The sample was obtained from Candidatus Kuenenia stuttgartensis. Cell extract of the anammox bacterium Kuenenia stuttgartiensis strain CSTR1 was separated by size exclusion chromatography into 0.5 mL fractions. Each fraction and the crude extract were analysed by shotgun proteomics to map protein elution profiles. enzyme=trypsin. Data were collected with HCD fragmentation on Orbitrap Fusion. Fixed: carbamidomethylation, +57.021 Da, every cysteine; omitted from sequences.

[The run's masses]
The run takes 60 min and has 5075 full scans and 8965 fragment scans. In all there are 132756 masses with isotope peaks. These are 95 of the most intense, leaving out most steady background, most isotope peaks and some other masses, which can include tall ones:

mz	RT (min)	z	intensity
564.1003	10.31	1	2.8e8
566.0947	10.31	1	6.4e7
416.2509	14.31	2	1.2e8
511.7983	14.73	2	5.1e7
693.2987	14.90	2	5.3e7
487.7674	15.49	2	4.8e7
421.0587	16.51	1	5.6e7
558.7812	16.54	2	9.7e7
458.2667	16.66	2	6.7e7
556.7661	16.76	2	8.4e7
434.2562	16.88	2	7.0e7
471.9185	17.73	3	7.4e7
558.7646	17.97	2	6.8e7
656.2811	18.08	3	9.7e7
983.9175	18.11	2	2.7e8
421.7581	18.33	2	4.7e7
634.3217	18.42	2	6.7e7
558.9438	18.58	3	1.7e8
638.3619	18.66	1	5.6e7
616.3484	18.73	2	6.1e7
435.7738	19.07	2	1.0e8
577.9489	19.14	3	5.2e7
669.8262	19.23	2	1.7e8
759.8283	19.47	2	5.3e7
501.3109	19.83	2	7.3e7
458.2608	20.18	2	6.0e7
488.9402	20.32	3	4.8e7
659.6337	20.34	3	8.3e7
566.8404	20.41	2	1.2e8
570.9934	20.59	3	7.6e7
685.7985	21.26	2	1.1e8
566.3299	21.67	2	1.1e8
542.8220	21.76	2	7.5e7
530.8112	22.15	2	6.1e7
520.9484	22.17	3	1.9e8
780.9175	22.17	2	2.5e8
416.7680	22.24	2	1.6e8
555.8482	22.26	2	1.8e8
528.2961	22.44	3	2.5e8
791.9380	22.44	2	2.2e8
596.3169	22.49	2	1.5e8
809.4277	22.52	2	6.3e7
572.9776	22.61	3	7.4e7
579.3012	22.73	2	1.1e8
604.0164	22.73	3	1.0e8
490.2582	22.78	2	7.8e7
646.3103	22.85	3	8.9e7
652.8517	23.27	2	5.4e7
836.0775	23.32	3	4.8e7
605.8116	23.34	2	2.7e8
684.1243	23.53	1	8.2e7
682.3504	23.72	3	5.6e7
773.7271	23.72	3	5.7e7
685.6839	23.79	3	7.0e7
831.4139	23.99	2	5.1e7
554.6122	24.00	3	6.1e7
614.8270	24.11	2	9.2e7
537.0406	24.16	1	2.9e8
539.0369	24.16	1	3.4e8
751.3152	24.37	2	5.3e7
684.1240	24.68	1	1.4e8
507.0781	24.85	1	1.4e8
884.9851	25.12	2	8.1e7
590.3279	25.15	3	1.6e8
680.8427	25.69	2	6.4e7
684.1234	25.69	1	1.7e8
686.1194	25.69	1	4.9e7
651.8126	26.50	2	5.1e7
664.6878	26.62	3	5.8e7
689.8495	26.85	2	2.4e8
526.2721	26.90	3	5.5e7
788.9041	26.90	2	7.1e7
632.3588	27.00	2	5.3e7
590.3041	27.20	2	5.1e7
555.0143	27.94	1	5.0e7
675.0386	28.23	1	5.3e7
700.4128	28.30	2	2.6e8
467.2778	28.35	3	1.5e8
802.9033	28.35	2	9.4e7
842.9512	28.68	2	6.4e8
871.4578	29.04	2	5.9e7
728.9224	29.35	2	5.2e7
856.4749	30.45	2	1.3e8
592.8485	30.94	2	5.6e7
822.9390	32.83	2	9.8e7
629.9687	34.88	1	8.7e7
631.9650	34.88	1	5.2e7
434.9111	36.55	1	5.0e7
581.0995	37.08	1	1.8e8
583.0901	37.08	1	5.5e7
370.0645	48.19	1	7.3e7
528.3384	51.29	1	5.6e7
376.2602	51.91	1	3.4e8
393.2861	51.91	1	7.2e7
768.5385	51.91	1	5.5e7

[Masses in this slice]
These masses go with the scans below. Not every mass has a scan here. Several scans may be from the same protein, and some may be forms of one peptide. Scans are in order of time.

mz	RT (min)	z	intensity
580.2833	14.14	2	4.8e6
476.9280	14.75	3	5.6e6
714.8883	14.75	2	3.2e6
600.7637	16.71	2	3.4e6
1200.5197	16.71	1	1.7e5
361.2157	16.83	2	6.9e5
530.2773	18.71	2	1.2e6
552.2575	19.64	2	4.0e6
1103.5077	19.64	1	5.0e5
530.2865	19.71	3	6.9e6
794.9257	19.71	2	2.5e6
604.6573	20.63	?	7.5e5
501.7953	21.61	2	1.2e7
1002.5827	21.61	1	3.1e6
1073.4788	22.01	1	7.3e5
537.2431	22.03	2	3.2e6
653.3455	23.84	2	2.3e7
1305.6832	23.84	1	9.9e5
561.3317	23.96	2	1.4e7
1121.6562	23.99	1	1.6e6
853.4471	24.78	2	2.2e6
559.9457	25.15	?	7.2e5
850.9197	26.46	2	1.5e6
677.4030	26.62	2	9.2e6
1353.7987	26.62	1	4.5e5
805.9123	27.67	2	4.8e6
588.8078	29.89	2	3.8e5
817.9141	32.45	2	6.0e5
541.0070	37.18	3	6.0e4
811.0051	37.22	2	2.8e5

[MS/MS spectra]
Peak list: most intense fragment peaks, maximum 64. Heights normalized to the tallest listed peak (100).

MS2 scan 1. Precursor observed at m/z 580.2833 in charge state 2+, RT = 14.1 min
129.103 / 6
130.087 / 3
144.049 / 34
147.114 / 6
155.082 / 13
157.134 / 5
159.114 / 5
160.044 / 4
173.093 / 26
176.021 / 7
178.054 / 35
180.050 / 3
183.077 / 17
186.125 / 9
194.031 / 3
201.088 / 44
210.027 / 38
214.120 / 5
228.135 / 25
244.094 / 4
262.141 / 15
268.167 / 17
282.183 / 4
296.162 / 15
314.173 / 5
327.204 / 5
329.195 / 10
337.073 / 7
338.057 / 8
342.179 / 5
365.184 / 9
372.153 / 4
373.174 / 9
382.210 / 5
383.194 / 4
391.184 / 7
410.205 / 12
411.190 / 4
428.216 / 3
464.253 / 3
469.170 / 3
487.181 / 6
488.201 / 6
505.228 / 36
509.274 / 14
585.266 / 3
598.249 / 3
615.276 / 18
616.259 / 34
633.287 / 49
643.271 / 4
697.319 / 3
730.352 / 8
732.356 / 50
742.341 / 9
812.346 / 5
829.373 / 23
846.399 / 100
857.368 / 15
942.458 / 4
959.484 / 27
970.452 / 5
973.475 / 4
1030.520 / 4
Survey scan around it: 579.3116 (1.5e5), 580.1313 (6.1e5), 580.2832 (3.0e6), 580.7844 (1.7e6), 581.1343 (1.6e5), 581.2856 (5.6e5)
Top hit: EAINVQNEDK (near certain, 99%)
Source protein: Methylthioribose-1-phosphate isomerase (mtnA, A0A2C9CD35, Kuenenia stuttgartiensis)
Assigned peaks: 129.103 (y1-H2O), 130.087 (y1-NH3), 147.114 (y1), 173.093 (a2), 183.077 (b2-H2O), 186.125 (NV-CO internal), 201.088 (b2), 214.120 (NV internal), 228.135 (IN internal), 244.094 (NE internal), 262.141 (y2), 296.162 (b3-H2O), 314.173 (b3), 327.204 (INV internal), 342.179 (NVQ internal), 372.153 (QNE internal), 373.174 (y3-H2O), 391.184 (y3), 410.205 (b4-H2O), 411.190 (b4-NH3), 428.216 (b4), 487.181 (QNED internal), 488.201 (y4-NH3), 505.228 (y4), 509.274 (b5-H2O), 615.276 (y5-H2O), 616.259 (y5-NH3), 633.287 (y5), 732.356 (y6), 829.373 (y7-NH3), 846.399 (y7), 942.458 (y8-NH3), 959.484 (y8), 1030.520 (y9)

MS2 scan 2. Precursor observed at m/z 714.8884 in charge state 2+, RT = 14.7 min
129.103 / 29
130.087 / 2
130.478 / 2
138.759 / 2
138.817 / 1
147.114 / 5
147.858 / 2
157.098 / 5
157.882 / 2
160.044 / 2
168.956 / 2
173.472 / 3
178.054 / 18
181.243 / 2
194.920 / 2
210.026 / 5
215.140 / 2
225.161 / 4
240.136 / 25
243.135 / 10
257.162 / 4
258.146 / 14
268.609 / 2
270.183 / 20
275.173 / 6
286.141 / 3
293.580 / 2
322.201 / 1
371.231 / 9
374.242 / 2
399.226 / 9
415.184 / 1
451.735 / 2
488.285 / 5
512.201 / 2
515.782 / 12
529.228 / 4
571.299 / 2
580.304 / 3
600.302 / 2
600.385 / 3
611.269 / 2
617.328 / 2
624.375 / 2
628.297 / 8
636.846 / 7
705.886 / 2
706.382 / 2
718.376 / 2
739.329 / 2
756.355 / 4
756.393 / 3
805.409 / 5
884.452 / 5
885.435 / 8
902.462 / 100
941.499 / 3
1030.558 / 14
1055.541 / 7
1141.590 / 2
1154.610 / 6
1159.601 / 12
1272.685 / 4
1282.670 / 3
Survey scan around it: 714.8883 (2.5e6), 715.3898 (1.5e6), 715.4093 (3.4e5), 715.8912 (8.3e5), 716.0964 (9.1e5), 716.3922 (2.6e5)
Top hit: GVIEKPSTENVQK (near certain, 99%)
Source protein: Methylthioribose-1-phosphate isomerase (mtnA, A0A2C9CD35, Kuenenia stuttgartiensis)
Assigned peaks: 129.103 (a2), 130.087 (y1-NH3), 147.114 (y1), 157.098 (b2), 215.140 (IE-CO internal), 243.135 (IE internal), 257.162 (y2-H2O), 258.146 (y2-NH3), 270.183 (b3), 275.173 (y2), 286.141 (PST internal), 371.231 (a4), 374.242 (y3), 399.226 (b4), 415.184 (PSTE internal), 451.735 (y8++), 488.285 (y4), 515.782 (y9++), 529.228 (PSTEN internal), 571.299 (y10-H2O++), 580.304 (y10++), 600.302 (y5-NH3), 617.328 (y5), 624.375 (b6), 628.297 (PSTENV internal), 636.846 (y11++), 705.886 (parent-H2O++), 706.382 (parent-NH3++), 718.376 (y6), 805.409 (y7), 884.452 (y8-H2O), 885.435 (y8-NH3), 902.462 (y8), 941.499 (b9), 1030.558 (y9), 1055.541 (b10), 1141.590 (y10-H2O), 1154.610 (b11), 1159.601 (y10), 1272.685 (y11), 1282.670 (b12)

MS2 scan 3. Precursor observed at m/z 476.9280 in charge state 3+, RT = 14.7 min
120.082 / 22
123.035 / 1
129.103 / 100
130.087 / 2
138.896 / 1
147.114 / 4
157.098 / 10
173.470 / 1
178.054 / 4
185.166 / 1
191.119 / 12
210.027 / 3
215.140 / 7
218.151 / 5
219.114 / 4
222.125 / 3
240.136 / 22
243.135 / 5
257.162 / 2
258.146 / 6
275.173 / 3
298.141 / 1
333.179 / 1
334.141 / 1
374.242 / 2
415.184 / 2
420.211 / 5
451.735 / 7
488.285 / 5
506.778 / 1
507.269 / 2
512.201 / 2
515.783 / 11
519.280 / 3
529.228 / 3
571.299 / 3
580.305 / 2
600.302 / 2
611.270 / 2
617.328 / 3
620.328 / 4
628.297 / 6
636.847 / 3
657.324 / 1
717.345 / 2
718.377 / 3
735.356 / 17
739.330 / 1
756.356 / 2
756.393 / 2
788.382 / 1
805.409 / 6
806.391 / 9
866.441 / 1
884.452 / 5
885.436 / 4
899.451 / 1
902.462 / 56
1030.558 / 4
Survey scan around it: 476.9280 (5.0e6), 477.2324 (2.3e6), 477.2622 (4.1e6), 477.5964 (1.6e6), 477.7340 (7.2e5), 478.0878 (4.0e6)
Same neutral mass as scan 2, at another charge and at about the same time. Recurring here: scan 2's y6, y7, y8, y8++, y9, y9++, y10++ and y11++.
Top hit: GVIEKPSTENVQK (near certain, 99%)
Source protein: Methylthioribose-1-phosphate isomerase (mtnA, A0A2C9CD35, Kuenenia stuttgartiensis)
Assigned peaks: 129.103 (a2), 130.087 (y1-NH3), 147.114 (y1), 157.098 (b2), 215.140 (IE-CO internal), 243.135 (IE internal), 257.162 (y2-H2O), 258.146 (y2-NH3), 275.173 (y2), 374.242 (y3), 415.184 (PSTE internal), 451.735 (y8++), 488.285 (y4), 506.778 (y9-H2O++), 507.269 (y9-NH3++), 515.783 (y9++), 529.228 (PSTEN internal), 571.299 (y10-H2O++), 580.305 (y10++), 600.302 (y5-NH3), 617.328 (y5), 628.297 (PSTENV internal), 636.847 (y11++), 718.377 (y6), 788.382 (y7-NH3), 805.409 (y7), 884.452 (y8-H2O), 885.436 (y8-NH3), 902.462 (y8), 1030.558 (y9)

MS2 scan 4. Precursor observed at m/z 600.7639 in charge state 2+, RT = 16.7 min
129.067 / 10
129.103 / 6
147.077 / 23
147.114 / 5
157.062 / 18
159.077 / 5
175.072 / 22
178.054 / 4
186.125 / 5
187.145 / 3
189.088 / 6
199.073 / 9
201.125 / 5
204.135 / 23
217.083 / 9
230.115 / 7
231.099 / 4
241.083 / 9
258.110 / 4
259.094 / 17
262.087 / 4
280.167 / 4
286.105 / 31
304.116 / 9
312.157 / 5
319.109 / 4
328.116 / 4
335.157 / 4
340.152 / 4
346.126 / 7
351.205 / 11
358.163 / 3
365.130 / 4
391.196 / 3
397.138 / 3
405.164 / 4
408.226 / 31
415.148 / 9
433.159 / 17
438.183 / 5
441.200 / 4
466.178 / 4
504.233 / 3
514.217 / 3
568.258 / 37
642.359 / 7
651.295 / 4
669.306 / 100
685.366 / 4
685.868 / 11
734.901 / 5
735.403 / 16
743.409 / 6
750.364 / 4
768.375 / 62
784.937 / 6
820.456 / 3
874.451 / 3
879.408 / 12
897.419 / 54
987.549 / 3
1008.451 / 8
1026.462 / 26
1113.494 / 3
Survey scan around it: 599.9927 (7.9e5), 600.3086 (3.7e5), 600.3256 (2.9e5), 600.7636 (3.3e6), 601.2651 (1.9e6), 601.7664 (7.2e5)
Top hit: SSEEVTCGFGK (near certain, 99%)
Source protein: Methylthioribose-1-phosphate isomerase (mtnA, A0A2C9CD35, Kuenenia stuttgartiensis)
Assigned peaks: 129.103 (y1-H2O), 147.077 (a2), 147.114 (y1), 157.062 (b2-H2O), 175.072 (b2), 186.125 (y2-H2O), 189.088 (SE-CO internal), 199.073 (SE-H2O internal), 201.125 (VT internal), 204.135 (y2), 217.083 (SE internal), 231.099 (EE-CO internal), 241.083 (EE-H2O internal), 259.094 (EE internal), 262.087 (TC internal), 286.105 (b3-H2O), 304.116 (b3), 319.109 (TCG internal), 328.116 (SEE-H2O internal), 335.157 (y6++), 340.152 (EEV-H2O internal), 346.126 (SEE internal), 351.205 (y3), 358.163 (EEV internal), 365.130 (CGF internal), 391.196 (y4-NH3), 405.164 (a4), 408.226 (y4), 415.148 (b4-H2O), 433.159 (b4), 466.178 (TCGF internal), 514.217 (b5-H2O), 568.258 (y5), 651.295 (y6-H2O), 669.306 (y6), 750.364 (y7-H2O), 768.375 (y7), 879.408 (y8-H2O), 897.419 (y8), 1008.451 (y9-H2O), 1026.462 (y9), 1113.494 (y10)

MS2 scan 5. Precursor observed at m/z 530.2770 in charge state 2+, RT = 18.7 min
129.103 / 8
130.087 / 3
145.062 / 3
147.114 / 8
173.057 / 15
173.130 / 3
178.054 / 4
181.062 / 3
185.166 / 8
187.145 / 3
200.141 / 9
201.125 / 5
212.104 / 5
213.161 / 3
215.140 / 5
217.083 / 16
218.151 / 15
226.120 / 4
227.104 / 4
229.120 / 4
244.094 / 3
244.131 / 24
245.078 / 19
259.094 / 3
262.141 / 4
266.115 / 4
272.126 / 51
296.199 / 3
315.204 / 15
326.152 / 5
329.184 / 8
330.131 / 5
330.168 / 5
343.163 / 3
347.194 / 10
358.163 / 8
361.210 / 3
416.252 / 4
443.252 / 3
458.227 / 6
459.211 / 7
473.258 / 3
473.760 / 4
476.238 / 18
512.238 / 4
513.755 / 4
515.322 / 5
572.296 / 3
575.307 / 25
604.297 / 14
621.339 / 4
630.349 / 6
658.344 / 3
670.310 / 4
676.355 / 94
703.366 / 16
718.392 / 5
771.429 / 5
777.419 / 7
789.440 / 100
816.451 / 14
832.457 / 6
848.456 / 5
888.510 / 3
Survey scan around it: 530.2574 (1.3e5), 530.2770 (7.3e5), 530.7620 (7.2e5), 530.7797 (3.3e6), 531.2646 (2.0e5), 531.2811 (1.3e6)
Top hit: NPAFDVTPAK (very likely, 90%)
Source protein: Methylthioribose-1-phosphate isomerase (mtnA, A0A2C9CD35, Kuenenia stuttgartiensis)
Assigned peaks: 129.103 (y1-H2O), 130.087 (y1-NH3), 147.114 (y1), 200.141 (y2-H2O), 201.125 (y2-NH3), 212.104 (b2), 218.151 (y2), 266.115 (b3-NH3), 315.204 (y3), 416.252 (y4), 473.258 (y9++), 515.322 (y5), 630.349 (y6), 777.419 (y7), 848.456 (y8)

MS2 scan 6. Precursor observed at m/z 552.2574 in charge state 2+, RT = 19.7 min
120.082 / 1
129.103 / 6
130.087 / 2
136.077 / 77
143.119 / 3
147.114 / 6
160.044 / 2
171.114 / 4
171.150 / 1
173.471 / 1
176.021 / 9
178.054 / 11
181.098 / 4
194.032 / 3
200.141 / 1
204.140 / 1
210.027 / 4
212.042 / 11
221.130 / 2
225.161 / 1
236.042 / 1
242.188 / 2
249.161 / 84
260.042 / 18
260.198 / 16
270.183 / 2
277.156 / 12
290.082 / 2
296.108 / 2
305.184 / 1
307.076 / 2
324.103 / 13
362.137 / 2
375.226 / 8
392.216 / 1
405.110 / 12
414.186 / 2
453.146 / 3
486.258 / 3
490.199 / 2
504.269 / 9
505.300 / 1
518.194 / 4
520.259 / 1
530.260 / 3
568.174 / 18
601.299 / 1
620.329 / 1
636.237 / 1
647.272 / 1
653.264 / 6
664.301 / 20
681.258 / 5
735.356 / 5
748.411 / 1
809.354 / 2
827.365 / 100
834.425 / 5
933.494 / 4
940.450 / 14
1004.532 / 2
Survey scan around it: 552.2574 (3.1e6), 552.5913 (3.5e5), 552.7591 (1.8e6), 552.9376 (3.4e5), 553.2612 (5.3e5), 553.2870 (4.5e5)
Top hit: YIYCEDLK (near certain, 99%)
Source protein: Methylthioribose-1-phosphate isomerase (mtnA, A0A2C9CD35, Kuenenia stuttgartiensis)
Assigned peaks: 129.103 (y1-H2O), 130.087 (y1-NH3), 136.077 (Imm-Y), 147.114 (y1), 242.188 (y2-H2O), 249.161 (a2), 260.198 (y2), 277.156 (b2), 290.082 (CE internal), 296.108 (YC-CO internal), 324.103 (YC internal), 375.226 (y3), 405.110 (CED internal), 414.186 (y6++), 453.146 (YCE internal), 486.258 (y4-H2O), 504.269 (y4), 518.194 (CEDL internal), 568.174 (YCED internal), 647.272 (y5-NH3), 664.301 (y5), 809.354 (y6-H2O), 827.365 (y6), 940.450 (y7)

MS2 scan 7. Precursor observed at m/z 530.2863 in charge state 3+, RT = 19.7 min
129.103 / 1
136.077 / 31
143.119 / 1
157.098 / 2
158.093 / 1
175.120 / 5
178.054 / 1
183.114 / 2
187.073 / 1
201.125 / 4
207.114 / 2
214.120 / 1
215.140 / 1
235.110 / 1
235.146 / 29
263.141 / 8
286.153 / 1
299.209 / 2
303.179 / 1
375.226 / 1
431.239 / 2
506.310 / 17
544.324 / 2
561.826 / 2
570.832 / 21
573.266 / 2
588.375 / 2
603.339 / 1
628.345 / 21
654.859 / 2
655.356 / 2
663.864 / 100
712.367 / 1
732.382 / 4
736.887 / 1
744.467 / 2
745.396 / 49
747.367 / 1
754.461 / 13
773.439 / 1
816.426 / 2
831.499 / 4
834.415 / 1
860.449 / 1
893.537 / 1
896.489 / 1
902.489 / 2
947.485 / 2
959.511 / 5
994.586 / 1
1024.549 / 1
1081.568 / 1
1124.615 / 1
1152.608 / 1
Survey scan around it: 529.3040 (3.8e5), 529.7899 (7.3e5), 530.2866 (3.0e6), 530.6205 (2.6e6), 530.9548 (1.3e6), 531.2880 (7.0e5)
Top hit: VYADETRPLLQGAR (near certain, 99%)
Source protein: Methylthioribose-1-phosphate isomerase (mtnA, A0A2C9CD35, Kuenenia stuttgartiensis)
Assigned peaks: 136.077 (Imm-Y), 158.093 (y1-NH3), 175.120 (y1), 187.073 (AD internal), 207.114 (YA-CO internal), 235.110 (YA internal), 235.146 (a2), 263.141 (b2), 286.153 (y3-NH3), 303.179 (y3), 431.239 (y4), 506.310 (y9++), 544.324 (y5), 561.826 (y10-H2O++), 570.832 (y10++), 628.345 (y11++), 654.859 (y12-H2O++), 655.356 (y12-NH3++), 663.864 (y12++), 736.887 (y13-NH3++), 745.396 (y13++), 754.461 (y7), 893.537 (y8-NH3), 994.586 (y9-NH3)

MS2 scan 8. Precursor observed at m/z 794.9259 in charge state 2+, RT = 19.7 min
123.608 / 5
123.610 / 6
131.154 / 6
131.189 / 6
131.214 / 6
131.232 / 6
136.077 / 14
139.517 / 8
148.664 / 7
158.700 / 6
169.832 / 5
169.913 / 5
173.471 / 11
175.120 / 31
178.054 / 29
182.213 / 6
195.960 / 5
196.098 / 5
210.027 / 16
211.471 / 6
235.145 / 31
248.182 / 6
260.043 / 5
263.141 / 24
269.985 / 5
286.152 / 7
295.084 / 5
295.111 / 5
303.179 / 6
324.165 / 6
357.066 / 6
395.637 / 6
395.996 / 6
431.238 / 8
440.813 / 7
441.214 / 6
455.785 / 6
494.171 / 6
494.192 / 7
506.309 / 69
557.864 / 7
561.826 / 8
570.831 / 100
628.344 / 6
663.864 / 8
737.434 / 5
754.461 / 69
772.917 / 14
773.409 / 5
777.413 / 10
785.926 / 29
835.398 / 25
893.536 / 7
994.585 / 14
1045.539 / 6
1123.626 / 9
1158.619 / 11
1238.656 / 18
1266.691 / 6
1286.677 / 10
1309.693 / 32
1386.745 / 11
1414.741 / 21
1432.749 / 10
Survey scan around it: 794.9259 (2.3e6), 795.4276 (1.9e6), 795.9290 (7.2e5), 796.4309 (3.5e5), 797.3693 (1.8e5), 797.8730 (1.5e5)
The same neutral mass as scan 7, in a different charge state and at about the same time. Recurring here: scan 7's y1, y3, y4, y7, y9++, y10++, y11++ and y12++.
Top hit: VYADETRPLLQGAR (near certain, 99%)
Source protein: Methylthioribose-1-phosphate isomerase (mtnA, A0A2C9CD35, Kuenenia stuttgartiensis)
Assigned peaks: 136.077 (Imm-Y), 175.120 (y1), 235.145 (a2), 263.141 (b2), 286.152 (y3-NH3), 303.179 (y3), 431.238 (y4), 455.785 (y8++), 506.309 (y9++), 561.826 (y10-H2O++), 570.831 (y10++), 628.344 (y11++), 663.864 (y12++), 737.434 (y7-NH3), 754.461 (y7), 785.926 (parent-H2O++), 835.398 (b7), 893.536 (y8-NH3), 994.585 (y9-NH3), 1045.539 (b9), 1123.626 (y10-NH3), 1158.619 (b10), 1238.656 (y11-NH3), 1286.677 (b11), 1309.693 (y12-NH3), 1386.745 (a13), 1414.741 (b13)

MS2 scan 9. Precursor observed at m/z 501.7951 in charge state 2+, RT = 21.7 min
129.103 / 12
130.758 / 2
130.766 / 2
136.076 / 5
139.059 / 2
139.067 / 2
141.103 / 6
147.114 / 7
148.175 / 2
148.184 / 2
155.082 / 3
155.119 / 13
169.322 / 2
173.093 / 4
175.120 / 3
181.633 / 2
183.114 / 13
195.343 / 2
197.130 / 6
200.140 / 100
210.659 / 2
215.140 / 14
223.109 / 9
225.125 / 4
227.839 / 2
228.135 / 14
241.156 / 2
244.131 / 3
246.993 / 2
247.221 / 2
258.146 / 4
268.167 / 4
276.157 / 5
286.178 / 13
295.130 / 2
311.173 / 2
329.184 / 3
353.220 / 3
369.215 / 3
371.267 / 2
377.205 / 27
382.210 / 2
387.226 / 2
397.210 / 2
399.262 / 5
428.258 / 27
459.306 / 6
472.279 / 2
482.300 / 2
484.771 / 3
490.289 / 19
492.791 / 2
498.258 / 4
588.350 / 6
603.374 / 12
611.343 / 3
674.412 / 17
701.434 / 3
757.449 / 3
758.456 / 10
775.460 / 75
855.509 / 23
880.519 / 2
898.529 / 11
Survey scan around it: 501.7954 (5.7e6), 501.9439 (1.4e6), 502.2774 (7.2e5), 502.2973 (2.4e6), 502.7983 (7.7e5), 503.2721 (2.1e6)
Top hit: NITAIITEK (near certain, 99%)
Source protein: Methylthioribose-1-phosphate isomerase (mtnA, A0A2C9CD35, Kuenenia stuttgartiensis)
Assigned peaks: 129.103 (y1-H2O), 147.114 (y1), 155.082 (TA-H2O internal), 173.093 (TA internal), 197.130 (IT-H2O internal), 200.140 (a2), 215.140 (IT internal), 228.135 (b2), 258.146 (y2-H2O), 268.167 (ITA-H2O internal), 276.157 (y2), 286.178 (ITA internal), 311.173 (b3-H2O), 329.184 (b3), 377.205 (y3), 382.210 (b4-H2O), 399.262 (ITAI internal), 472.279 (y4-H2O), 490.289 (y4), 492.791 (parent-H2O++), 603.374 (y5), 674.412 (y6), 757.449 (y7-H2O), 775.460 (y7)

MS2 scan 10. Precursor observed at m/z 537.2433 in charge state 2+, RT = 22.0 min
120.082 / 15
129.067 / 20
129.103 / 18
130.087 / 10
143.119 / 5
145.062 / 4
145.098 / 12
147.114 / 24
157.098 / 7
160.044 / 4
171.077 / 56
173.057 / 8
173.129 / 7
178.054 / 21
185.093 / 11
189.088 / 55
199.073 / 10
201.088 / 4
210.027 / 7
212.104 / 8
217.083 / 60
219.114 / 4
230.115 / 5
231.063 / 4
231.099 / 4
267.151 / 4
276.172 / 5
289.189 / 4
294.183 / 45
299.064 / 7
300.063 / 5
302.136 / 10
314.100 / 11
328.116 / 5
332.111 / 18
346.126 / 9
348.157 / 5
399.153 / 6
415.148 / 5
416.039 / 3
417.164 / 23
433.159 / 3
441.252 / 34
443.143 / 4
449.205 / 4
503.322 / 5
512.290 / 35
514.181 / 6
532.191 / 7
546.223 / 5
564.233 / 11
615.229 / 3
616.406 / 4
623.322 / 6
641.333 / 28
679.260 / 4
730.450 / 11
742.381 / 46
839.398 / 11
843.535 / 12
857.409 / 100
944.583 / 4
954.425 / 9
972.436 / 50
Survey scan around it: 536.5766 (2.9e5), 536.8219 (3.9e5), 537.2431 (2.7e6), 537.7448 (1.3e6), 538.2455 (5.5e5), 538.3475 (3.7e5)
Top hit: TDDTEAFFK (near certain, 99%)
Source protein: Methylthioribose-1-phosphate isomerase (mtnA, A0A2C9CD35, Kuenenia stuttgartiensis)
Assigned peaks: 120.082 (Imm-F), 129.103 (y1-H2O), 130.087 (y1-NH3), 147.114 (y1), 189.088 (a2), 199.073 (b2-H2O), 201.088 (EA internal), 217.083 (b2), 219.114 (AF internal), 231.063 (DD internal), 231.099 (TE internal), 276.172 (y2-H2O), 294.183 (y2), 302.136 (TEA internal), 314.100 (b3-H2O), 328.116 (DTE-H2O internal), 332.111 (b3), 346.126 (DTE internal), 348.157 (EAF internal), 415.148 (b4-H2O), 417.164 (DTEA internal), 433.159 (b4), 441.252 (y3), 449.205 (TEAF internal), 512.290 (y4), 615.229 (b6-H2O), 623.322 (y5-H2O), 641.333 (y5), 742.381 (y6), 839.398 (y7-H2O), 857.409 (y7), 954.425 (y8-H2O), 972.436 (y8)

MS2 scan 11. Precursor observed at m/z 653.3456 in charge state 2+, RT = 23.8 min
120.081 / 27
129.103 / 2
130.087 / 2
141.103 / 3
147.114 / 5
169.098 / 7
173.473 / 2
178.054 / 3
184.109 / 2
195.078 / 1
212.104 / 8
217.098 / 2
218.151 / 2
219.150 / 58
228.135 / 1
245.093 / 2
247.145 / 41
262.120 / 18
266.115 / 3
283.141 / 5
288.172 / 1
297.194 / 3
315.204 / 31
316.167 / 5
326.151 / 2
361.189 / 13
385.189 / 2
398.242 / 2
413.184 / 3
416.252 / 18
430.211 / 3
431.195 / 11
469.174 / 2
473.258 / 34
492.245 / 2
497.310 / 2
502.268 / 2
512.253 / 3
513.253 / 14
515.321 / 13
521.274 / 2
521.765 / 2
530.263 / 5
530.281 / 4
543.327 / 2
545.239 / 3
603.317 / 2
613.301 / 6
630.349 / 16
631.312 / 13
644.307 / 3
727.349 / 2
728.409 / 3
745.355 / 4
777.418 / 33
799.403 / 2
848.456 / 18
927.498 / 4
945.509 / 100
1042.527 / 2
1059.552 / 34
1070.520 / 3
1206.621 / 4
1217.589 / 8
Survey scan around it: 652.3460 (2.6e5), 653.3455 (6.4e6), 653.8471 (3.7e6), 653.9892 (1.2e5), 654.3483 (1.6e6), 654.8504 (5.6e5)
Against scan 5, the neutral mass is about 246.14 Da heavier. The peaks in common include scan 5's y2, y3, y4, y5, y6, y7, y8 and y9++.
Top hit: VFNPAFDVTPAK (near certain, 99%)
Source protein: Methylthioribose-1-phosphate isomerase (mtnA, A0A2C9CD35, Kuenenia stuttgartiensis)
Assigned peaks: 120.081 (Imm-F), 129.103 (y1-H2O), 130.087 (y1-NH3), 141.103 (PA-CO internal), 147.114 (y1), 169.098 (PA internal), 184.109 (NP-CO internal), 212.104 (NP internal), 218.151 (y2), 219.150 (a2), 247.145 (b2), 262.120 (FN internal), 283.141 (NPA internal), 297.194 (y3-H2O), 315.204 (y3), 316.167 (PAF internal), 361.189 (b3), 398.242 (y4-H2O), 416.252 (y4), 430.211 (FNPA internal), 431.195 (PAFD internal), 473.258 (y9++), 497.310 (y5-H2O), 512.253 (b5-NH3), 515.321 (y5), 521.274 (y10-H2O++), 521.765 (y10-NH3++), 530.263 (PAFDV internal), 530.281 (y10++), 630.349 (y6), 631.312 (PAFDVT internal), 777.418 (y7), 848.456 (y8), 927.498 (y9-H2O), 945.509 (y9), 1042.527 (y10-NH3), 1059.552 (y10), 1206.621 (y11)

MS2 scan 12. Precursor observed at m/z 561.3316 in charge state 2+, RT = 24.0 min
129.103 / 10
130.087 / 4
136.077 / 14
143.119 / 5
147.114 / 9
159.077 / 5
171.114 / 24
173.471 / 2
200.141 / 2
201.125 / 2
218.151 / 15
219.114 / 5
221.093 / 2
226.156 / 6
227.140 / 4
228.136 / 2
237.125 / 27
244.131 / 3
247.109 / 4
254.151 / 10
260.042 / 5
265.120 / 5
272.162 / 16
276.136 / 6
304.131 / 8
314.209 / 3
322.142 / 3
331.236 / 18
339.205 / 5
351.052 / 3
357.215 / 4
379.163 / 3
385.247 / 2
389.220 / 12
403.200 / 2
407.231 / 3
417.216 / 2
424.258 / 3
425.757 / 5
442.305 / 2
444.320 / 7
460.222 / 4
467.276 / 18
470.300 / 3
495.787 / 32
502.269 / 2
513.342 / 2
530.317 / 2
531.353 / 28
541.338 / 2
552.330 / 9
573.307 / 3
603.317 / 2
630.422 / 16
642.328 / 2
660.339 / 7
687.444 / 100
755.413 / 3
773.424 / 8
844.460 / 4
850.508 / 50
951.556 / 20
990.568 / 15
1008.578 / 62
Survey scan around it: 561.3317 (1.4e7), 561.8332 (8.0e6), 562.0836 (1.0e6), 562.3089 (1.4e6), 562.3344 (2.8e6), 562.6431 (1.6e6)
Top hit: IGTYGVSILAK (near certain, 99%)
Source protein: Methylthioribose-1-phosphate isomerase (mtnA, A0A2C9CD35, Kuenenia stuttgartiensis)
Assigned peaks: 129.103 (y1-H2O), 130.087 (y1-NH3), 136.077 (Imm-Y), 143.119 (a2), 147.114 (y1), 159.077 (GT internal), 171.114 (b2), 200.141 (y2-H2O), 201.125 (y2-NH3), 218.151 (y2), 221.093 (YG internal), 237.125 (TY-CO internal), 244.131 (GVS internal), 247.109 (TY-H2O internal), 254.151 (b3-H2O), 265.120 (TY internal), 272.162 (b3), 304.131 (GTY-H2O internal), 314.209 (y3-NH3), 322.142 (GTY internal), 331.236 (y3), 357.215 (GVSI internal), 379.163 (GTYG internal), 385.247 (SILA internal), 417.216 (b4-H2O), 425.757 (y8++), 444.320 (y4), 467.276 (y9-H2O++), 495.787 (y10-H2O++), 513.342 (y5-H2O), 531.353 (y5), 552.330 (parent-H2O++), 573.307 (b6-H2O), 630.422 (y6), 660.339 (b7-H2O), 687.444 (y7), 773.424 (b8-H2O), 850.508 (y8), 951.556 (y9), 990.568 (y10-H2O), 1008.578 (y10)

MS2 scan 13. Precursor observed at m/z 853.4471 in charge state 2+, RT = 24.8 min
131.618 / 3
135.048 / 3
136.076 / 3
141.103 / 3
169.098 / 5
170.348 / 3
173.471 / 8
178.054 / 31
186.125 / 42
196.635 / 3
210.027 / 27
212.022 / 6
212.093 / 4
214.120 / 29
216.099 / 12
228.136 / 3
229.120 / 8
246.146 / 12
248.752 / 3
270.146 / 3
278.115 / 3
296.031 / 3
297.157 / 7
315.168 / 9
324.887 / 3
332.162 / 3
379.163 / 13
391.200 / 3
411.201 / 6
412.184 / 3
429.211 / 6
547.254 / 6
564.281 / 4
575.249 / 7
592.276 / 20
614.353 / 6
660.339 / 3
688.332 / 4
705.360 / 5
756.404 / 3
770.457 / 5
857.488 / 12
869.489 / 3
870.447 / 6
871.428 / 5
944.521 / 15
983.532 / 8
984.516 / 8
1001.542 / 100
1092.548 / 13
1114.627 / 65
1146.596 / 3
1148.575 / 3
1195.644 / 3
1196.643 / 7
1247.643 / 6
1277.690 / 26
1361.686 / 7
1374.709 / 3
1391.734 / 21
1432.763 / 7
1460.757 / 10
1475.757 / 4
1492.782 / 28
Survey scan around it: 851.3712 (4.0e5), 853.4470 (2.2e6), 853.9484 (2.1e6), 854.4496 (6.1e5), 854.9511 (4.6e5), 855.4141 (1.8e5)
Top hit: NVTNYLGSSRPTAVNL (near certain, 99%)
Source protein: Methylthioribose-1-phosphate isomerase (mtnA, A0A2C9CD35, Kuenenia stuttgartiensis)
Assigned peaks: 136.076 (Imm-Y), 186.125 (a2), 214.120 (b2), 216.099 (TN internal), 228.136 (y2-H2O), 229.120 (y2-NH3), 246.146 (y2), 270.146 (PTA internal), 278.115 (NY internal), 297.157 (b3-H2O), 315.168 (b3), 379.163 (TNY internal), 391.200 (NYL internal), 411.201 (b4-H2O), 412.184 (b4-NH3), 429.211 (b4), 564.281 (a5), 575.249 (b5-NH3), 592.276 (b5), 614.353 (y6), 688.332 (b6-NH3), 705.360 (b6), 770.457 (y7), 857.488 (y8), 944.521 (y9), 983.532 (y10-H2O), 984.516 (y10-NH3), 1001.542 (y10), 1092.548 (b10), 1114.627 (y11), 1277.690 (y12), 1361.686 (b13), 1374.709 (y13-NH3), 1391.734 (y13), 1432.763 (a14), 1460.757 (b14), 1475.757 (y14-NH3), 1492.782 (y14)

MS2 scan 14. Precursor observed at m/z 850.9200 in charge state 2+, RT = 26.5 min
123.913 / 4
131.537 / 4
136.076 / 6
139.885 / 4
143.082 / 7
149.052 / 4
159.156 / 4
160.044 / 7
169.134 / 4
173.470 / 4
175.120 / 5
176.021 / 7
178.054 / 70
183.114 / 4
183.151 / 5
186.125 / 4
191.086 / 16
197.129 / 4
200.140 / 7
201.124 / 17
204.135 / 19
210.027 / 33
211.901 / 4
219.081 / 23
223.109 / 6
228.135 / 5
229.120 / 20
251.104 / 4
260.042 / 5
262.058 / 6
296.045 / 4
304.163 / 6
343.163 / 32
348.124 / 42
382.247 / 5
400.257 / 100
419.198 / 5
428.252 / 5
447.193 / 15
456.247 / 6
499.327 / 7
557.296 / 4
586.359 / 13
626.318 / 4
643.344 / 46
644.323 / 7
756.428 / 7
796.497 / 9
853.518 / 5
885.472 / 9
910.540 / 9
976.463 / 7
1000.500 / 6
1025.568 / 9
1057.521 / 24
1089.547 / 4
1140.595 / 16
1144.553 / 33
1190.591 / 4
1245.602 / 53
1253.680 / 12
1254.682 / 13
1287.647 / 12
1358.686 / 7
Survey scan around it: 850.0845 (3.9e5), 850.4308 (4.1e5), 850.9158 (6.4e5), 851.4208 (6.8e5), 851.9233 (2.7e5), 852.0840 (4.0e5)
Top hit: DLNITSGDEIPIEER (near certain, 99%)
Source protein: Methylthioribose-1-phosphate isomerase (mtnA, A0A2C9CD35, Kuenenia stuttgartiensis)
Assigned peaks: 175.120 (y1), 201.124 (a2), 229.120 (b2), 304.163 (y2), 343.163 (b3), 428.252 (a4), 456.247 (b4), 557.296 (b5), 626.318 (b6-H2O), 643.344 (y5), 644.323 (b6), 756.428 (y6), 885.472 (y7), 1000.500 (y8), 1057.521 (y9), 1144.553 (y10), 1245.602 (y11), 1358.686 (y12)

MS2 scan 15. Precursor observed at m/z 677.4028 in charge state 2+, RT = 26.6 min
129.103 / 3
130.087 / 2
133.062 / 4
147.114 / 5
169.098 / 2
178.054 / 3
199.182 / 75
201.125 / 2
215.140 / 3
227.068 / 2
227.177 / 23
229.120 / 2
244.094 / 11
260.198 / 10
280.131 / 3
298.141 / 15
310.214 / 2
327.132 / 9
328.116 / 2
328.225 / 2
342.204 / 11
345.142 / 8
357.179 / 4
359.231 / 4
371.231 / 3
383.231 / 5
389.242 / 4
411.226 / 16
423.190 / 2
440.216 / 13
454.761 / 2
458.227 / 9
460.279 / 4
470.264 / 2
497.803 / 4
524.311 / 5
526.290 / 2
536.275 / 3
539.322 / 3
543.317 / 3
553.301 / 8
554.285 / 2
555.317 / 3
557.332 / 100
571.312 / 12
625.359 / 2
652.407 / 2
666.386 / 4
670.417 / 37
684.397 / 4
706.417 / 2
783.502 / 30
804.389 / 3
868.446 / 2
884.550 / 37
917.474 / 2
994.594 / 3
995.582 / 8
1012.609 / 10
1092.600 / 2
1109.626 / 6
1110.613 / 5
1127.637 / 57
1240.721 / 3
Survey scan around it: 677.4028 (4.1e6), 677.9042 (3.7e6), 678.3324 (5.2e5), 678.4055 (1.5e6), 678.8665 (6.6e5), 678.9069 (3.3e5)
Top hit: LIDQTLLPAEIK (near certain, 99%)
Source protein: Methylthioribose-1-phosphate isomerase (mtnA, A0A2C9CD35, Kuenenia stuttgartiensis)
Assigned peaks: 129.103 (y1-H2O), 130.087 (y1-NH3), 147.114 (y1), 169.098 (PA internal), 199.182 (a2), 201.125 (ID-CO internal), 215.140 (TL internal), 227.177 (b2), 229.120 (ID internal), 244.094 (DQ internal), 260.198 (y2), 280.131 (PAE-H2O internal), 298.141 (PAE internal), 310.214 (TLL-H2O internal), 327.132 (DQT-H2O internal), 328.225 (TLL internal), 342.204 (b3), 345.142 (DQT internal), 357.179 (IDQ internal), 371.231 (y3-H2O), 389.242 (y3), 411.226 (LPAE internal), 458.227 (IDQT internal), 460.279 (y4), 470.264 (b4), 497.803 (y9-H2O++), 539.322 (y5-H2O), 543.317 (a5), 553.301 (b5-H2O), 554.285 (b5-NH3), 555.317 (y10-H2O++), 557.332 (y5), 571.312 (b5), 652.407 (y6-H2O), 666.386 (b6-H2O), 670.417 (y6), 684.397 (b6), 783.502 (y7), 884.550 (y8), 994.594 (y9-H2O), 995.582 (y9-NH3), 1012.609 (y9), 1109.626 (y10-H2O), 1110.613 (y10-NH3), 1127.637 (y10), 1240.721 (y11)

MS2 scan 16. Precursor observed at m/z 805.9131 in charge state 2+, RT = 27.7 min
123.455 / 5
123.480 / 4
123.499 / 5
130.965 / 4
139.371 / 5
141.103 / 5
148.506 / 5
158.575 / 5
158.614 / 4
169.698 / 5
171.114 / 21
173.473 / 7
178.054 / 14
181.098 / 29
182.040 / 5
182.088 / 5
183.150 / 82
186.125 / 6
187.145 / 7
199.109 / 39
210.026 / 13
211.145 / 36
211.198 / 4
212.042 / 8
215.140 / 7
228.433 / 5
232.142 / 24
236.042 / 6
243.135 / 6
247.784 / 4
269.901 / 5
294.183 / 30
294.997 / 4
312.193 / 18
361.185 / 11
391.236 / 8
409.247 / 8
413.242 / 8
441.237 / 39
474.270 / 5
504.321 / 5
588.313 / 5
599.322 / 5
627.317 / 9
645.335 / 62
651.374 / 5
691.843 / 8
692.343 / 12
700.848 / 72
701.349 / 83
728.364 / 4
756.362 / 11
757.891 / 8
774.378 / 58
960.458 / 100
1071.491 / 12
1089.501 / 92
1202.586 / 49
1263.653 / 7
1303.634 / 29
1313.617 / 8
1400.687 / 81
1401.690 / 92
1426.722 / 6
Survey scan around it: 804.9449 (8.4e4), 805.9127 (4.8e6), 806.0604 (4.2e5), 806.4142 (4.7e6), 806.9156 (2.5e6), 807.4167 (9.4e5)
Top hit: PLPTIEWEGNIEGR (near certain, 99%)
Source protein: Methylthioribose-1-phosphate isomerase (mtnA, A0A2C9CD35, Kuenenia stuttgartiensis)
Assigned peaks: 171.114 (PT-CO internal), 181.098 (PT-H2O internal), 183.150 (a2), 187.145 (TI-CO internal), 199.109 (PT internal), 211.145 (b2), 215.140 (TI internal), 232.142 (y2), 243.135 (IE internal), 294.183 (LPT-H2O internal), 312.193 (LPT internal), 361.185 (y3), 391.236 (b4-H2O), 409.247 (b4), 441.237 (PTIE internal), 474.270 (y4), 504.321 (b5-H2O), 588.313 (y5), 627.317 (PTIEW internal), 645.335 (y6), 651.374 (b6), 691.843 (y12-H2O++), 692.343 (y12-H2O++ isotope), 700.848 (y12++), 701.349 (y12++ isotope), 756.362 (y7-H2O), 774.378 (y7), 960.458 (y8), 1071.491 (y9-H2O), 1089.501 (y9), 1202.586 (y10), 1303.634 (y11), 1400.687 (y12), 1401.690 (y12 isotope)

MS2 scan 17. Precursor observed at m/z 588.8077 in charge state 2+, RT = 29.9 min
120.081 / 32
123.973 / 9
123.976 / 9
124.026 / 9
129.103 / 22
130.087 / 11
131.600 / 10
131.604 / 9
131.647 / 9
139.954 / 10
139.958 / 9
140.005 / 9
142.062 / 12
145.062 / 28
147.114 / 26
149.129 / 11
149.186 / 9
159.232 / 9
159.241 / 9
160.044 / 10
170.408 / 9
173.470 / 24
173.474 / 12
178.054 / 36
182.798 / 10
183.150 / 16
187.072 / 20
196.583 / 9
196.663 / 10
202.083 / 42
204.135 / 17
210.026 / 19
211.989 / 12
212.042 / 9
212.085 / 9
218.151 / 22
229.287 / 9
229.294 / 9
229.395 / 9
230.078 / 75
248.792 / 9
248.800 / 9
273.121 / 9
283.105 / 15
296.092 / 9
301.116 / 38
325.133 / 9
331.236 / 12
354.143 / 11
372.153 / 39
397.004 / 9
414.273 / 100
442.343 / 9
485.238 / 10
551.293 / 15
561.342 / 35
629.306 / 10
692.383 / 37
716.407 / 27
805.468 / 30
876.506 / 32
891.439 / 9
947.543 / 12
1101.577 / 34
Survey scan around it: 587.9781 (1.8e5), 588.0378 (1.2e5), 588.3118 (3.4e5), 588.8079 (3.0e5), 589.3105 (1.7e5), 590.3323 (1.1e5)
Top hit: no confident match

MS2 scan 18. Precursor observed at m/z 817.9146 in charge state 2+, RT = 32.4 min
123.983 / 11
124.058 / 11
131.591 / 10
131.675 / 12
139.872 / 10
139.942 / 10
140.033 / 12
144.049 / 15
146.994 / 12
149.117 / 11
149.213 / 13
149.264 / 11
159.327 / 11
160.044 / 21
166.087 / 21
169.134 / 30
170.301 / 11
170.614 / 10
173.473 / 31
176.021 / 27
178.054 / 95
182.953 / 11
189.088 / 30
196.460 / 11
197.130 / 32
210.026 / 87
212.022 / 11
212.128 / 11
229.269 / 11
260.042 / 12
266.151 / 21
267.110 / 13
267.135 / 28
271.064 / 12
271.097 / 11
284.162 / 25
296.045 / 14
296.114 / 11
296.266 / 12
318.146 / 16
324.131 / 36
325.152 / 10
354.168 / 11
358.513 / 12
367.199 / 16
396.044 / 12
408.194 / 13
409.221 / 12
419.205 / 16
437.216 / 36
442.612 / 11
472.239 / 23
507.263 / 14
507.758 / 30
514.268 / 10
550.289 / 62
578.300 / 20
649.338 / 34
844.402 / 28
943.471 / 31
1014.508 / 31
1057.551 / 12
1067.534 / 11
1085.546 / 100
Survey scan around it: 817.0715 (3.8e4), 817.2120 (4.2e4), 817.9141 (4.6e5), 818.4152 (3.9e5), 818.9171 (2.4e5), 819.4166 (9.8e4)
Top hit: EHGIPFYVAAPVSTF (near certain, 99%)
Source protein: Methylthioribose-1-phosphate isomerase (mtnA, A0A2C9CD35, Kuenenia stuttgartiensis)
Assigned peaks: 166.087 (y1), 266.151 (PVS-H2O internal), 267.110 (b2), 267.135 (y2), 284.162 (PVS internal), 324.131 (b3), 354.168 (y3), 408.194 (PFY internal), 409.221 (a4), 419.205 (b4-H2O), 437.216 (b4), 472.239 (b8++), 507.263 (PFYV internal), 507.758 (b9++), 550.289 (y5), 578.300 (PFYVA internal), 649.338 (PFYVAA internal), 844.402 (b7), 943.471 (b8), 1014.508 (b9), 1057.551 (a10), 1067.534 (b10-H2O), 1085.546 (b10)

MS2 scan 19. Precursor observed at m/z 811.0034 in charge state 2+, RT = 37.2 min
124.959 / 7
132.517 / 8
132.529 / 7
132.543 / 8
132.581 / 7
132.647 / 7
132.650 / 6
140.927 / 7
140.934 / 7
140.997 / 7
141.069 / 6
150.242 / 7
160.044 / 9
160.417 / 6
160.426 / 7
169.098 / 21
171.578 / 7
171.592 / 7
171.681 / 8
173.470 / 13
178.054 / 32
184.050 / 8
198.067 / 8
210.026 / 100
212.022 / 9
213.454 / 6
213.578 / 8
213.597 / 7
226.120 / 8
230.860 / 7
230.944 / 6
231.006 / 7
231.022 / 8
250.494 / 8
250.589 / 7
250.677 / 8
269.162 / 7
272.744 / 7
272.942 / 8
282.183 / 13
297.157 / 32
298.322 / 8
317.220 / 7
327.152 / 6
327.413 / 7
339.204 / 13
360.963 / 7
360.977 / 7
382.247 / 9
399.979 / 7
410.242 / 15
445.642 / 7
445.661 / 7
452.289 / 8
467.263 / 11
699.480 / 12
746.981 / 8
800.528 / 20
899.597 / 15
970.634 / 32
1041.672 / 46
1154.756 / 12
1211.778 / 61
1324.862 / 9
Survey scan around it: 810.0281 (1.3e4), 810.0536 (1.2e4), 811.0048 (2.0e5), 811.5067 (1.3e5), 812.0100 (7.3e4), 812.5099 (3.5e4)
Top hit: GAPAIGIAAVTGVLLGIK (near certain, 99%)
Source protein: Methylthioribose-1-phosphate isomerase (mtnA, A0A2C9CD35, Kuenenia stuttgartiensis)
Assigned peaks: 226.120 (b3), 269.162 (a4), 282.183 (PAI internal), 297.157 (b4), 317.220 (y3), 339.204 (PAIG internal), 382.247 (a5), 410.242 (b5), 452.289 (PAIGI internal), 467.263 (b6), 699.480 (y7), 746.981 (y16++), 800.528 (y8), 899.597 (y9), 970.634 (y10), 1041.672 (y11), 1154.756 (y12), 1211.778 (y13), 1324.862 (y14)

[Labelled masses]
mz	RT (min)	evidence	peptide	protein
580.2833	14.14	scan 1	EAINVQNEDK	mtnA
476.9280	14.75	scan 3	GVIEKPSTENVQK	mtnA
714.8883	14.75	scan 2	GVIEKPSTENVQK	mtnA
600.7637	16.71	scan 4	SSEEVTCGFGK	mtnA
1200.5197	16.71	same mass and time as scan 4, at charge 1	SSEEVTCGFGK	mtnA
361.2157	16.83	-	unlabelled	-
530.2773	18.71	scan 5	NPAFDVTPAK	mtnA
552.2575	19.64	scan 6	YIYCEDLK	mtnA
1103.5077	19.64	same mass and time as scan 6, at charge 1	YIYCEDLK	mtnA
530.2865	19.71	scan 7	VYADETRPLLQGAR	mtnA
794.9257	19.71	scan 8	VYADETRPLLQGAR	mtnA
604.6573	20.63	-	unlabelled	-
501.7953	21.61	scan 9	NITAIITEK	mtnA
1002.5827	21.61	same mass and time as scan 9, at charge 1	NITAIITEK	mtnA
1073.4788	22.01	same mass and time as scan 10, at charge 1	TDDTEAFFK	mtnA
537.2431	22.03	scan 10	TDDTEAFFK	mtnA
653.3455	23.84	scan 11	VFNPAFDVTPAK	mtnA
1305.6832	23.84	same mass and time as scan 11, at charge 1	VFNPAFDVTPAK	mtnA
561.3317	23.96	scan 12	IGTYGVSILAK	mtnA
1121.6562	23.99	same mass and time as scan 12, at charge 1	IGTYGVSILAK	mtnA
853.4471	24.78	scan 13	NVTNYLGSSRPTAVNL	mtnA
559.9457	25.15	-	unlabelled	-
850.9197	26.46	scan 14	DLNITSGDEIPIEER	mtnA
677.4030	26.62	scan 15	LIDQTLLPAEIK	mtnA
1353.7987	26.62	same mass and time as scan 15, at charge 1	LIDQTLLPAEIK	mtnA
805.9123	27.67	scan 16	PLPTIEWEGNIEGR	mtnA
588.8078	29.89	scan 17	unlabelled	-
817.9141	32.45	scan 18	EHGIPFYVAAPVSTF	mtnA
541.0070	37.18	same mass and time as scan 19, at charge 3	GAPAIGIAAVTGVLLGIK	mtnA
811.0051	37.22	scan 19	GAPAIGIAAVTGVLLGIK	mtnA

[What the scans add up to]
- Scans 1, 2, 3, 4, 5, 6, 7, 8, 9, 10, 11, 12, 13, 14, 15, 16, 18 and 19: 16 peptides of Methylthioribose-1-phosphate isomerase (mtnA, A0A2C9CD35, Kuenenia stuttgartiensis). These scans cover residues 2-15, 18-37, 50-67, 71-79, 83-98, 127-136, 189-202, 252-303 and 312-345 of its 349 residues.